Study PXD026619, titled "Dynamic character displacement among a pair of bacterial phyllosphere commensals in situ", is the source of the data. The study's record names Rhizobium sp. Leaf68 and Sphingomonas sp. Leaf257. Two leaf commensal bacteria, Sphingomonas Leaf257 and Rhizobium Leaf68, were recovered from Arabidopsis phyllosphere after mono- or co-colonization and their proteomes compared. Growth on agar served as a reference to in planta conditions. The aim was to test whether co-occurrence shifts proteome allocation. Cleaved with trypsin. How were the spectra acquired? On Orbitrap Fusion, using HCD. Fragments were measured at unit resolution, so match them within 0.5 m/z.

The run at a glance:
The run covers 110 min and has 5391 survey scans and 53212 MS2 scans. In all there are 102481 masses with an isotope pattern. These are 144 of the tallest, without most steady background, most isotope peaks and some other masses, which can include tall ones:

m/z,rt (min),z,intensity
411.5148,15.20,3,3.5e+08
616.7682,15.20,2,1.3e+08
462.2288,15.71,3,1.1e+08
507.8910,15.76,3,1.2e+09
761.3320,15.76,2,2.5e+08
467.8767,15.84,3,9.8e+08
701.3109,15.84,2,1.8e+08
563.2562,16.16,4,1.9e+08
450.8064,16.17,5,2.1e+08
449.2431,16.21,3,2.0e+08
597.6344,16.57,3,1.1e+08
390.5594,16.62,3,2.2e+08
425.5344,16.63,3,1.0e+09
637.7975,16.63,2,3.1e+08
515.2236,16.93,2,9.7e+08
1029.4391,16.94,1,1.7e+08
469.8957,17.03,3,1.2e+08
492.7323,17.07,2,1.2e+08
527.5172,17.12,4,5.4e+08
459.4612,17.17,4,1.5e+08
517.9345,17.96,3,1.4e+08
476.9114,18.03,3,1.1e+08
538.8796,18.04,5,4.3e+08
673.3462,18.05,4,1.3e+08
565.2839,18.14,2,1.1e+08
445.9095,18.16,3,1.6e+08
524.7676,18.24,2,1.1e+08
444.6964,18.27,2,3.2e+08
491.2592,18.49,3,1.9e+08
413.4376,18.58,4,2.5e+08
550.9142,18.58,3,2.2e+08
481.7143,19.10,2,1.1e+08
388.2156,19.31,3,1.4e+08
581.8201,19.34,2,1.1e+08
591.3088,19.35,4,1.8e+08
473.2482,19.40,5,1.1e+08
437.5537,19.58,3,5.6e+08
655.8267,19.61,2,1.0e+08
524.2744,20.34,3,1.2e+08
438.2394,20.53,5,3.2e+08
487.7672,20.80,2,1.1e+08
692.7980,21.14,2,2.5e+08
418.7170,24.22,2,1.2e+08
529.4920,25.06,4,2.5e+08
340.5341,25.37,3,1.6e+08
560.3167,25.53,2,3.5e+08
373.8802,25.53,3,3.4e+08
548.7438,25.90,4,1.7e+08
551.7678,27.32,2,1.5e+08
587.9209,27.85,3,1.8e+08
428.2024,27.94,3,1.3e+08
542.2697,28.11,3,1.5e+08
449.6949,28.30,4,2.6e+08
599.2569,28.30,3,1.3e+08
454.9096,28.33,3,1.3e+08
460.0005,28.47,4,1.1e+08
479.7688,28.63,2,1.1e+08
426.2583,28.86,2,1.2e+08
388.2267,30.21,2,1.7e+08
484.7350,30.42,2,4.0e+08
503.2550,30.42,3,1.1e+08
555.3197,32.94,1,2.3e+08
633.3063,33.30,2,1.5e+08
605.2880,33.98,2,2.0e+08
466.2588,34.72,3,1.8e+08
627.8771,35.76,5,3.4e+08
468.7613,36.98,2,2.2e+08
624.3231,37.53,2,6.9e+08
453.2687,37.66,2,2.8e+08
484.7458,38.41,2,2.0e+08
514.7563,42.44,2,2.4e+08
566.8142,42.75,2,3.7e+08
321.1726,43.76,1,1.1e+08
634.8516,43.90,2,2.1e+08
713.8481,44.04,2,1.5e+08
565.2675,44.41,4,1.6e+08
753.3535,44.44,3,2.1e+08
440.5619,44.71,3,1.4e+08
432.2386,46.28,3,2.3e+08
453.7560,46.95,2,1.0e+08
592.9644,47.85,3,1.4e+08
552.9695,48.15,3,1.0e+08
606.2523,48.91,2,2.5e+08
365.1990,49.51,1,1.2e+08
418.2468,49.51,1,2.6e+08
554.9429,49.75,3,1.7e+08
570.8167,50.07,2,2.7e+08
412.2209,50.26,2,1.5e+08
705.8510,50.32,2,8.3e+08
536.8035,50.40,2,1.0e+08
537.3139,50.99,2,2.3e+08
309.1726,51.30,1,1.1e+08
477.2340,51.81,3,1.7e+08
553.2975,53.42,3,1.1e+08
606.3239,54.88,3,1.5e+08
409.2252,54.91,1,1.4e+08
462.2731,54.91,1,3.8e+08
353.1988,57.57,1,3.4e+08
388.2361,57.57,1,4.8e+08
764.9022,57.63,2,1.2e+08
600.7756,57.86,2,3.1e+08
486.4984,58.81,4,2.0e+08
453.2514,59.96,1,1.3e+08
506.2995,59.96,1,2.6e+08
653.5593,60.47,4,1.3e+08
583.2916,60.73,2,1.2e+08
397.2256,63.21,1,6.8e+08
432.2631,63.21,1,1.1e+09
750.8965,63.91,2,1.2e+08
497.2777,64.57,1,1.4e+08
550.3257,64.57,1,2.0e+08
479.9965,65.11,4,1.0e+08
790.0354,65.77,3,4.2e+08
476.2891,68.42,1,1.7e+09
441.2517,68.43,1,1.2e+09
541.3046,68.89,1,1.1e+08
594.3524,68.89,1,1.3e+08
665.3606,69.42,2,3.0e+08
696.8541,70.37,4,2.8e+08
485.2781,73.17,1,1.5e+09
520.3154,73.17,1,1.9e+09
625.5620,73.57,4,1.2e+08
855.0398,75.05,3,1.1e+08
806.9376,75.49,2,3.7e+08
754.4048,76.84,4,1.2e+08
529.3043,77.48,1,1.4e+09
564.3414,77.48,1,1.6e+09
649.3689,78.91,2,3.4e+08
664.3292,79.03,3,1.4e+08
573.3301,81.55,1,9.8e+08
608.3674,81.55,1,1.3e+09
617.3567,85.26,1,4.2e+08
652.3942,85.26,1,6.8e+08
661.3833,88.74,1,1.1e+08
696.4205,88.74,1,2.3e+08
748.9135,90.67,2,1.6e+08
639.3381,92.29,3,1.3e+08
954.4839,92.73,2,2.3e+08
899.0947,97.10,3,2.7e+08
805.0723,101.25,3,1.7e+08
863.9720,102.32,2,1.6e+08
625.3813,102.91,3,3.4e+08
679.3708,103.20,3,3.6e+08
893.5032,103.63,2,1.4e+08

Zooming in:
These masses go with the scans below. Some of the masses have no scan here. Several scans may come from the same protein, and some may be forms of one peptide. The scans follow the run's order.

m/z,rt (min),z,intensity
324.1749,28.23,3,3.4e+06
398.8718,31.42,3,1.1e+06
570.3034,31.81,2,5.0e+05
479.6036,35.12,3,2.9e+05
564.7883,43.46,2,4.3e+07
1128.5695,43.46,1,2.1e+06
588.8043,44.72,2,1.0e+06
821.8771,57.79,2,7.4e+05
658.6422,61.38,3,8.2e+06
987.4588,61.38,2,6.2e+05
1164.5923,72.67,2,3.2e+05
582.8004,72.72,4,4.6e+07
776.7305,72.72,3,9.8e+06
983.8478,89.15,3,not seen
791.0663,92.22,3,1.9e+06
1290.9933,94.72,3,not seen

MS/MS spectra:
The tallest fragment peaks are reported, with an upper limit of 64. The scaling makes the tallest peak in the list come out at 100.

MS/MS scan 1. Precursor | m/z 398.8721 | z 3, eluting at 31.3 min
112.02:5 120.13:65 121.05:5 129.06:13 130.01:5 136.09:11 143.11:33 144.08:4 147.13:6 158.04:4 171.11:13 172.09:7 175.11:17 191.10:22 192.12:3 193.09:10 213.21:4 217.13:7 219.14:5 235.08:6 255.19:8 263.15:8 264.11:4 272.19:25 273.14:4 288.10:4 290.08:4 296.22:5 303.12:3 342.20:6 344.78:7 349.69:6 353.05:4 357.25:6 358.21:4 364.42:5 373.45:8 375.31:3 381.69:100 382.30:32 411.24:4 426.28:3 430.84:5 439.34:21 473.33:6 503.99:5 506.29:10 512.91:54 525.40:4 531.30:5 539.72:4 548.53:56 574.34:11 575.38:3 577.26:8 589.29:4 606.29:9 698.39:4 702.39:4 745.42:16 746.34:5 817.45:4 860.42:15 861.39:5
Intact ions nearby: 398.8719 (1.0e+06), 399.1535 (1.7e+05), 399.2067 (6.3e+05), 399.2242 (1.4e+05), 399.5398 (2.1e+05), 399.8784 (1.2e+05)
Peptide: VAFDGNYRPR - confident, 99%
From: Sugar kinase (N4G62_02955, A0ABU5LM52, Sphingomonas sanguinis)
Fragment matches: F immonium (120.13), Y immonium (136.09), a2 (143.11), b2 (171.11), y1 (175.11), y2 (272.19), y6++ (381.69), y7++ (439.34), y8++ (512.91), y9++ (548.53), y4-NH3 (574.34), y4-NH3 isotope (575.38), y6-NH3 (745.42), y6-NH3 isotope (746.34), y7-NH3 (860.42), y7-NH3 isotope (861.39)

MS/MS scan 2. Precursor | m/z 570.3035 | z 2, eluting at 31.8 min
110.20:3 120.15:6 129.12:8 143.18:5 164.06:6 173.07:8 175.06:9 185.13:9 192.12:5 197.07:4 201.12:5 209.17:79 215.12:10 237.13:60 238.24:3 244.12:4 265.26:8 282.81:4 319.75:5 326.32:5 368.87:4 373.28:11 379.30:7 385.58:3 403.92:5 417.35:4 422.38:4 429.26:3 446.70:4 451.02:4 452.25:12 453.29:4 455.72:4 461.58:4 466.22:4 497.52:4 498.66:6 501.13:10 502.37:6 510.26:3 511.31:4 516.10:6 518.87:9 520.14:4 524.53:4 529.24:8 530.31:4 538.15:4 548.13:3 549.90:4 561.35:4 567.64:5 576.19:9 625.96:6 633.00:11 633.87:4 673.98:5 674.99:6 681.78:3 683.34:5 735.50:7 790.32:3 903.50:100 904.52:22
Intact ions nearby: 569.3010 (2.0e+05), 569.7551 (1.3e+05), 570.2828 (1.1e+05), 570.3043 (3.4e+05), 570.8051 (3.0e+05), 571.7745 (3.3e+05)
Peptide: HVPTANLMTR - fairly confident, 95%
From: DUF4982 domain-containing protein (N4G62_05690, A0ABU5LNK6, Sphingomonas sanguinis)
Fragment matches: y1 (175.06), a2 (209.17), b2 (237.13), b4-H2O (417.35), y8++ (452.25), y4 (520.14), y8 (903.50), y8 isotope (904.52)

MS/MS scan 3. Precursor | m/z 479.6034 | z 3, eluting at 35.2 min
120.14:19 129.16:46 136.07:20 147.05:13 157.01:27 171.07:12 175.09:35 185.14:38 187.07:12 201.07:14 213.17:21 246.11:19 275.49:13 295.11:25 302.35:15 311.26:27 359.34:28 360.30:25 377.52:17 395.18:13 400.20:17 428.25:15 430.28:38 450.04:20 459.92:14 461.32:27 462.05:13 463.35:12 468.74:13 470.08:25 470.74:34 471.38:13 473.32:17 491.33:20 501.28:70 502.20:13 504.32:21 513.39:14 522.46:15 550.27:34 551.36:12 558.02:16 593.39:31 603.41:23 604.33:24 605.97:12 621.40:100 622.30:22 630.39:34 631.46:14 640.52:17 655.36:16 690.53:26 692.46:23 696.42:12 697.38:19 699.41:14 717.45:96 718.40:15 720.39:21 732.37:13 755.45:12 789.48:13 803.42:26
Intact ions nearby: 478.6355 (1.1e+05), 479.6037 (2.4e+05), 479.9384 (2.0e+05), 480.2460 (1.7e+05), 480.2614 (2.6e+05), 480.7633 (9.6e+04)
Peptide: RPPAGAAVSEAALAR - confident, 99%
From: Cell division protein ZapA (N4G62_05785, A0ABU5LNN2, Sphingomonas sanguinis)
Fragment matches: a1 (129.16), y1 (175.09), y2 (246.11), b7++ (311.26), y3 or y7++ (359.34), y4 (430.28), b5-H2O (461.32), b10++ (468.74), y5 (501.28), y5 isotope (502.20), b11++ (504.32), b6 (550.27), b6 isotope (551.36), b7 (621.40), b7 isotope (622.30), y6 (630.39), y6 isotope (631.46), y7 (717.45), y7 isotope (718.40), b8 (720.39), b9-H2O (789.48)

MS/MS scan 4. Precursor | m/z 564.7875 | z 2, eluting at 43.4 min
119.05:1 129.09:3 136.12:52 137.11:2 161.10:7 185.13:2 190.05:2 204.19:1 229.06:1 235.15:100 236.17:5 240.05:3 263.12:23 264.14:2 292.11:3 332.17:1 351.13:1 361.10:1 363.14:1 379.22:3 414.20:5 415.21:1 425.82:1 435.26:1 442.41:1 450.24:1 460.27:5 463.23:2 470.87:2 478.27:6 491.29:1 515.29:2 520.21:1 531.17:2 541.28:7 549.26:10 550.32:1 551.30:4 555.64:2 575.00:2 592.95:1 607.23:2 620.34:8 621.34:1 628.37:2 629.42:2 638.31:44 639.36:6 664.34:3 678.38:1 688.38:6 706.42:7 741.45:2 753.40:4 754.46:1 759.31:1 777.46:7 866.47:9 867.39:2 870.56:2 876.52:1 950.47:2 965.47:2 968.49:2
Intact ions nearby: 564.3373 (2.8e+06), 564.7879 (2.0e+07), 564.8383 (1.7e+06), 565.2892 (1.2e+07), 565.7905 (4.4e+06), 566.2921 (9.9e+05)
Peptide: YVIDPHGSVAA - confident, 99%
From: Glutathione-independent formaldehyde dehydrogenase (HLV41_18970, A0A7Y7USL1, Sphingomonas sanguinis)
Fragment matches: y2 (161.10), a2 (235.15), b2 (263.12), a4 (463.23), y6 (541.28), y7-H2O (620.34), y7-H2O isotope (621.34), y7 (638.31), y7 isotope (639.36), y8 (753.40), y8 isotope (754.46), y9 (866.47), y9 isotope (867.39)

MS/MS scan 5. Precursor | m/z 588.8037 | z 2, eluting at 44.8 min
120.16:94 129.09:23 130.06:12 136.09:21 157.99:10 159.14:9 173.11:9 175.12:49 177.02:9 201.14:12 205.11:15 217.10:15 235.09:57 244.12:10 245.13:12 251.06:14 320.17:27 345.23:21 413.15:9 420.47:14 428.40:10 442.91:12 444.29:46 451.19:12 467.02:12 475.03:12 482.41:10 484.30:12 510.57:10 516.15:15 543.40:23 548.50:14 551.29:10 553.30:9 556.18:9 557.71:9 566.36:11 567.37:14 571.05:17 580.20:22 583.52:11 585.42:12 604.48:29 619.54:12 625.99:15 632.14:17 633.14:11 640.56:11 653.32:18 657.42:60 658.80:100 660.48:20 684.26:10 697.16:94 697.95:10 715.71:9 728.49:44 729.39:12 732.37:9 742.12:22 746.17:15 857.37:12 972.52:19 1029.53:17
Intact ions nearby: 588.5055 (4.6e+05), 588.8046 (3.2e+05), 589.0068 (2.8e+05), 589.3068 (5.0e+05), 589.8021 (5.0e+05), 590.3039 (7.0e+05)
Peptide: FGDEANVVAVR - confident, 99%
From: DUF4982 domain-containing protein (N4G62_05690, A0ABU5LNK6, Sphingomonas sanguinis)
Fragment matches: y1 (175.12), a2 (177.02), b2 (205.11), b3 (320.17), y3 (345.23), y4 (444.29), y5 (543.40), y6 (657.42), y7 (728.49), y7 isotope (729.39), y8 (857.37), y9 (972.52), y10 (1029.53)

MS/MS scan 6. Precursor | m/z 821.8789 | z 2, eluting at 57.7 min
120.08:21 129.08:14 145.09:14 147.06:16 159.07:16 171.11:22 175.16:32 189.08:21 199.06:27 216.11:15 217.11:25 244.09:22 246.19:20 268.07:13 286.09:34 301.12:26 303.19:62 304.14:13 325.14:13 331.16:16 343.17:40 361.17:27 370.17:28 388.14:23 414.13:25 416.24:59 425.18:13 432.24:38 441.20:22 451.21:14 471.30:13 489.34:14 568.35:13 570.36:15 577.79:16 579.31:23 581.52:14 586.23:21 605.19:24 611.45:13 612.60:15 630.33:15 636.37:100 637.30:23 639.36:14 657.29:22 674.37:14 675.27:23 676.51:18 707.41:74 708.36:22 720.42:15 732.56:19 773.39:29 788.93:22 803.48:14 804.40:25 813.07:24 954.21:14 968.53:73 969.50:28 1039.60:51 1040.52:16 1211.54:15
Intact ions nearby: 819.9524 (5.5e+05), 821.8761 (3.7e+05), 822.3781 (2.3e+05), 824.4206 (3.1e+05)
Peptide: DTSGAGDAFNAGYLGAR - confident, 99%
From: Sugar kinase (N4G62_02955, A0ABU5LM52, Sphingomonas sanguinis)
Fragment matches: F immonium (120.08), y1 (175.16), a2 (189.08), b2-H2O (199.06), b2 (217.11), y2 (246.19), b3-H2O (286.09), y3 (303.19), b3 (304.14), b4-H2O (343.17), b4 (361.17), b5-H2O (414.13), y4 (416.24), b5 (432.24), b6-H2O (471.30), b6 (489.34), y11++ (577.79), y5 (579.31), b7-H2O (586.23), y6 (636.37), y6 isotope (637.30), b8-H2O (657.29), b8 (675.27), y7 (707.41), y7 isotope (708.36), y8-NH3 or b9-H2O (804.40), p-H2O++ (813.07), y9 (968.53), y9 isotope (969.50), y10 (1039.60), y10 isotope (1040.52), y12 (1211.54)

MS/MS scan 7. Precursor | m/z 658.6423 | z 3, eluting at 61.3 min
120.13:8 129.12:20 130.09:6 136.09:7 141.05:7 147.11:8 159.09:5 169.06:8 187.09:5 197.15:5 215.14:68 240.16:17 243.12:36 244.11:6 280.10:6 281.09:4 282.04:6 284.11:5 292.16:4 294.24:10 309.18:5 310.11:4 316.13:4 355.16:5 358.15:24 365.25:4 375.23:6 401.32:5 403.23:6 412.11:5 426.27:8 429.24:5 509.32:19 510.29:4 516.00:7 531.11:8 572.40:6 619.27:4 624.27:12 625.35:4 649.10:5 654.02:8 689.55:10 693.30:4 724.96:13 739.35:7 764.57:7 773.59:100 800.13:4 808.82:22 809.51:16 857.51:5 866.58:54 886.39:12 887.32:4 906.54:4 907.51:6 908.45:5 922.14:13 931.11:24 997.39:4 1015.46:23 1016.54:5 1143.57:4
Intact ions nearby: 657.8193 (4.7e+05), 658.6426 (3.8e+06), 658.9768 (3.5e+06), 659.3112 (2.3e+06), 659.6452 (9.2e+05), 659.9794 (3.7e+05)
Peptide: LEDAPAAYKEFDDGSAFK - confident, 99%
From: Glutathione-independent formaldehyde dehydrogenase (HLV41_18970, A0A7Y7USL1, Sphingomonas sanguinis)
Fragment matches: F immonium (120.13), y1-H2O (129.12), Y immonium (136.09), y1 (147.11), a2 (215.14), b2 (243.12), y2 (294.24), b3 (358.15), y3 (365.25), b4 (429.24), y5 (509.32), y5 isotope (510.29), y10++ (572.40), y6 (624.27), y6 isotope (625.35), y11++ (654.02), y12++ (689.55), y13++ (724.96), y7 (739.35), y14++ (773.59), y15++ (808.82), y16++ (866.58), y8 (886.39), y8 isotope (887.32), y17-H2O++ (922.14), y17++ (931.11), y9-H2O (997.39), y9 (1015.46), y9 isotope (1016.54), y10 (1143.57)

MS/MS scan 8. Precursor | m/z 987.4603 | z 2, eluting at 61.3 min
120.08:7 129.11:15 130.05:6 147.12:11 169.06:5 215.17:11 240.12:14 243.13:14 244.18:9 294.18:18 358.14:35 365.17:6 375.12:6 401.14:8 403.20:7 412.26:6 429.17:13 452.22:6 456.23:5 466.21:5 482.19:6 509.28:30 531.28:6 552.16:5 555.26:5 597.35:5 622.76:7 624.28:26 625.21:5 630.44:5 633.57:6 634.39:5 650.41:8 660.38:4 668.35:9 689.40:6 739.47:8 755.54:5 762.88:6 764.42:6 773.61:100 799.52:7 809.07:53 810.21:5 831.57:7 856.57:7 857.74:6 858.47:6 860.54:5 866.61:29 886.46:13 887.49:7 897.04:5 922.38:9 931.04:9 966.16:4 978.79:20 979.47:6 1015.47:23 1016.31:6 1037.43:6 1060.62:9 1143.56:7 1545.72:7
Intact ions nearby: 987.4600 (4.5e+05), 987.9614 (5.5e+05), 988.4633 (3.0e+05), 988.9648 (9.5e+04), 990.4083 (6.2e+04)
The same neutral mass as scan 7, at another charge and at about the same time. Recurring here: scan 7's y8, y9, y10, y12++, y14++, y15++, y16++ and y17++.
Peptide: LEDAPAAYKEFDDGSAFK - confident, 99%
From: Glutathione-independent formaldehyde dehydrogenase (HLV41_18970, A0A7Y7USL1, Sphingomonas sanguinis)
Fragment matches: F immonium (120.08), y1-H2O (129.11), y1 (147.12), a2 (215.17), b2 (243.13), y2 (294.18), b3 (358.14), y3 (365.17), a4 (401.14), b4 (429.17), y4 (452.22), y5 (509.28), b6 (597.35), y6 (624.28), y6 isotope (625.21), b7-H2O (650.41), b7 (668.35), y12++ (689.40), y7 (739.47), y14++ (773.61), y15++ (809.07), y16++ (866.61), y8 (886.46), y8 isotope (887.49), y17-H2O++ or y17-NH3++ (922.38), y17++ (931.04), p-H2O++ (978.79), y9 (1015.47), y9 isotope (1016.31), a10 (1060.62), y10 (1143.56), y14 (1545.72)

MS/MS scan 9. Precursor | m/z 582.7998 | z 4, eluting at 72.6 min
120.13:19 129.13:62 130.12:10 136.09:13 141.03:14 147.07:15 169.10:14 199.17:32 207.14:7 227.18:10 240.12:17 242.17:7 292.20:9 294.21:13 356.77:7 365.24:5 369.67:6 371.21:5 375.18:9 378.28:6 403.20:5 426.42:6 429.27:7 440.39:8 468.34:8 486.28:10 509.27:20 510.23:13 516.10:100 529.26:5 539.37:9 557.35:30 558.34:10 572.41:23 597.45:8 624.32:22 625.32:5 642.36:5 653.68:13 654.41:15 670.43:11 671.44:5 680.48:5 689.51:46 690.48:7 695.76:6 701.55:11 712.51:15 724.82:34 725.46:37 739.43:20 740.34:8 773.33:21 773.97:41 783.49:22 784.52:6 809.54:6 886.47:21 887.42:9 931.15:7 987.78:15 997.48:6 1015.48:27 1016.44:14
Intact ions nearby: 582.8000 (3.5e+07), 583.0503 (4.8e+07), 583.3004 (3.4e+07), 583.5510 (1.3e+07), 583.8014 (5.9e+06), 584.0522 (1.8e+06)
Relative to scan 8, this peptide measures about 354.26 Da heavier. Recurring here: that scan's y5, y6, y7, y8, y9, y12++, y14++ and y17++. Moved by the same mass: that scan's b2 to 597.45 (b5 here), b3 to 712.51 (b6 here), b4 to 783.49 (b7 here).
Peptide: IIKLEDAPAAYKEFDDGSAFK - confident, 99%
From: Glutathione-independent formaldehyde dehydrogenase (HLV41_18970, A0A7Y7USL1, Sphingomonas sanguinis)
Fragment matches: F immonium (120.13), y1-H2O (129.13), Y immonium (136.09), y1 (147.07), a2 (199.17), b2 (227.18), y2 (294.21), b6++ (356.77), y3 (365.24), a4 (440.39), b4 (468.34), y5 (509.27), y14+++ (516.10), y10++ (572.41), b5 (597.45), y6 (624.32), y6 isotope (625.32), y11++ (653.68), y12-H2O++ (680.48), y12++ (689.51), y19+++ (701.55), b6 (712.51), y13++ (724.82), y7 (739.43), y7 isotope (740.34), y14++ (773.33), b7 (783.49), b7 isotope (784.52), y8 (886.47), y8 isotope (887.42), y17++ (931.15), y18++ (987.78), y9-H2O (997.48), y9 (1015.48), y9 isotope (1016.44)

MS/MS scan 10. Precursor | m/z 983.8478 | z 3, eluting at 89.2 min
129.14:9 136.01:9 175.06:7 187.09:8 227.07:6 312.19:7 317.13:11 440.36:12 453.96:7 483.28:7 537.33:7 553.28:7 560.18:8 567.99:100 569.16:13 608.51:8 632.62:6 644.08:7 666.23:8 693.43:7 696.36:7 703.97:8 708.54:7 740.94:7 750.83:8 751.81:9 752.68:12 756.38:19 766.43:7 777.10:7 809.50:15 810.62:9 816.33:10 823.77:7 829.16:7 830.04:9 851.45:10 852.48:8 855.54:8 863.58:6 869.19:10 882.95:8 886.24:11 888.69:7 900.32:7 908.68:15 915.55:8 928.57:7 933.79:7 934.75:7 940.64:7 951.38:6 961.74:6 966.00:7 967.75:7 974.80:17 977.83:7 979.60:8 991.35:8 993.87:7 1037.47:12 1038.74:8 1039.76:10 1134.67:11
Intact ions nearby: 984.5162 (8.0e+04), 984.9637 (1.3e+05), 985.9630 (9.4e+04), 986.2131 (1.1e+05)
Peptide: RPADGAGALPMPEPVDQLPPALPVQDAAR - confident, 99%
From: DUF4982 domain-containing protein (N4G62_05690, A0ABU5LNK6, Sphingomonas sanguinis)
Fragment matches: a1 (129.14), y1 (175.06), y3 (317.13), b4 (440.36), y5 (560.18), b12++ or y11++ (567.99), b8 (696.36), y7 (756.38), b9 (809.50), b9 isotope (810.62), y8-H2O (851.45), y17++ or b18++ (908.68), y9 (940.64), y10 or b11 (1037.47), y11 or b12 (1134.67)

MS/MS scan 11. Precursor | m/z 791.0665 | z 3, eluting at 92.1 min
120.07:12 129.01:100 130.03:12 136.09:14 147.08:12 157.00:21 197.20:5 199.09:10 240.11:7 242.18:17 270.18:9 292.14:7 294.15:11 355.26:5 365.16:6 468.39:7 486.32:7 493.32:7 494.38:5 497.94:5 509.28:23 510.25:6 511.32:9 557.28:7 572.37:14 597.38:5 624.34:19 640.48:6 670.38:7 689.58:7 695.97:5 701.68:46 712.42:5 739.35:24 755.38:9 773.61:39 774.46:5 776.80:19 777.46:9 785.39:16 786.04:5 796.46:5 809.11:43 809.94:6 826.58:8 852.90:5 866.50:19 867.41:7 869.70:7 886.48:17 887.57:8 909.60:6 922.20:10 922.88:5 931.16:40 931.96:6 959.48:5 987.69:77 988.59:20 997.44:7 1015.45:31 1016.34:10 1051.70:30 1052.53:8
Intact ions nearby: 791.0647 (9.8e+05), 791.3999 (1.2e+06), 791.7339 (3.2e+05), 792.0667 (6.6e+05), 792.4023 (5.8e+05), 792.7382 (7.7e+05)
Against scan 9, the neutral mass is about 43.01 Da heavier. Recurring here: scan 9's y8, y9, y10++, y12++, y14++, y17++, y18++ and y19+++. Shifted by that mass: that scan's b2 to 270.18, b4 to 511.32, b5 to 640.48, b6 to 755.38, b7 to 826.58.
Peptide: [+43.0058]-IIKLEDAPAAYKEFDDGSAFK - leaning, 80%; or none of these - doubtful, 20%
From: Glutathione-independent formaldehyde dehydrogenase (HLV41_18970, A0A7Y7USL1, Sphingomonas sanguinis), if the peptide is right
Fragment matches: F immonium (120.07), a1 or y1-H2O (129.01), Y immonium (136.09), y1 (147.08), b1 (157.00), a2 (242.18), b2 (270.18), y2 (294.15), y3 (365.16), b4-H2O (493.32), b9++ (497.94), y5 (509.28), y5 isotope (510.25), b4 (511.32), y10++ (572.37), y6 (624.34), b5 (640.48), y12++ (689.58), y19+++ (701.68), y7 (739.35), b6 (755.38), y14++ (773.61), p-H2O+++ (785.39), y15++ (809.11), b7 (826.58), y16++ (866.50), y8 (886.48), y8 isotope (887.57), y17++ (931.16), y18++ (987.69), y9-H2O (997.44), y9 (1015.45), y9 isotope (1016.34), y19++ (1051.70)

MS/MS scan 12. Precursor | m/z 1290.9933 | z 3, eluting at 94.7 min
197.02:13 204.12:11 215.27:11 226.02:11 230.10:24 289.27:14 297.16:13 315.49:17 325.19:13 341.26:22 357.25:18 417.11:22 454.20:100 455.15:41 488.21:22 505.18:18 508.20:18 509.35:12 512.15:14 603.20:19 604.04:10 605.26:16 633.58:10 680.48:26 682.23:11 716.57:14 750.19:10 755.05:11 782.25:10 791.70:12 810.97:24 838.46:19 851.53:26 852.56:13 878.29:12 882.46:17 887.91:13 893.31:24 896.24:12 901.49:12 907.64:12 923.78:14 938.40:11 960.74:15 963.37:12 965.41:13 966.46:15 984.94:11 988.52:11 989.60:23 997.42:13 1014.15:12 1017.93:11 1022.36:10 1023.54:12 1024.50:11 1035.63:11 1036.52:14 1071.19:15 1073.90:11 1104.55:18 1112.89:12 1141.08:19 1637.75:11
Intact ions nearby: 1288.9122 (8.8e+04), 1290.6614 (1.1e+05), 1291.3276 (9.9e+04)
Peptide: unidentified

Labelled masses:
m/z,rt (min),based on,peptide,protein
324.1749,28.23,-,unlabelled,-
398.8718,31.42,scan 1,VAFDGNYRPR,Sugar kinase (A0ABU5LM52)
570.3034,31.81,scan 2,HVPTANLMTR,DUF4982 domain-containing protein (A0ABU5LNK6)
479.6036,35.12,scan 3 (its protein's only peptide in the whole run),RPPAGAAVSEAALAR,Cell division protein ZapA (A0ABU5LNN2) (rests on one peptide)
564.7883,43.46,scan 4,YVIDPHGSVAA,Glutathione-independent formaldehyde dehydrogenase (A0A7Y7USL1)
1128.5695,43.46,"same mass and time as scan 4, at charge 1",YVIDPHGSVAA,Glutathione-independent formaldehyde dehydrogenase (A0A7Y7USL1)
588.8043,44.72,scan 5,FGDEANVVAVR,DUF4982 domain-containing protein (A0ABU5LNK6)
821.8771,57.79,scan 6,DTSGAGDAFNAGYLGAR,Sugar kinase (A0ABU5LM52)
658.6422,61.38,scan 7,LEDAPAAYKEFDDGSAFK,Glutathione-independent formaldehyde dehydrogenase (A0A7Y7USL1)
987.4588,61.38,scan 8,LEDAPAAYKEFDDGSAFK,Glutathione-independent formaldehyde dehydrogenase (A0A7Y7USL1)
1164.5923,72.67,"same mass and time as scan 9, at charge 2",IIKLEDAPAAYKEFDDGSAFK,Glutathione-independent formaldehyde dehydrogenase (A0A7Y7USL1)
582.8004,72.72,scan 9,IIKLEDAPAAYKEFDDGSAFK,Glutathione-independent formaldehyde dehydrogenase (A0A7Y7USL1)
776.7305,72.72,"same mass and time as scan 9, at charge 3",IIKLEDAPAAYKEFDDGSAFK,Glutathione-independent formaldehyde dehydrogenase (A0A7Y7USL1)
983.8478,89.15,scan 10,RPADGAGALPMPEPVDQLPPALPVQDAAR,DUF4982 domain-containing protein (A0ABU5LNK6)
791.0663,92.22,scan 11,[+43.0058]-IIKLEDAPAAYKEFDDGSAFK (uncertain),"Glutathione-independent formaldehyde dehydrogenase (A0A7Y7USL1), if the peptide is right"
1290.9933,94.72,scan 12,unlabelled,-

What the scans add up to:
- Scans 1 and 6: 2 peptides of Sugar kinase (N4G62_02955, A0ABU5LM52, Sphingomonas sanguinis). These scans cover residues 158-167 and 247-263 of its 299 residues.
- Scans 2, 5 and 10: 3 peptides of DUF4982 domain-containing protein (N4G62_05690, A0ABU5LNK6, Sphingomonas sanguinis). These scans cover residues 32-60, 195-205 and 747-756 of its 967 residues.
- Scans 4, 7, 8 and 9: 3 peptides of Glutathione-independent formaldehyde dehydrogenase (HLV41_18970, A0A7Y7USL1, Sphingomonas sanguinis). These scans cover residues 373-404 of its 404 residues. Scan 11 may belong here too.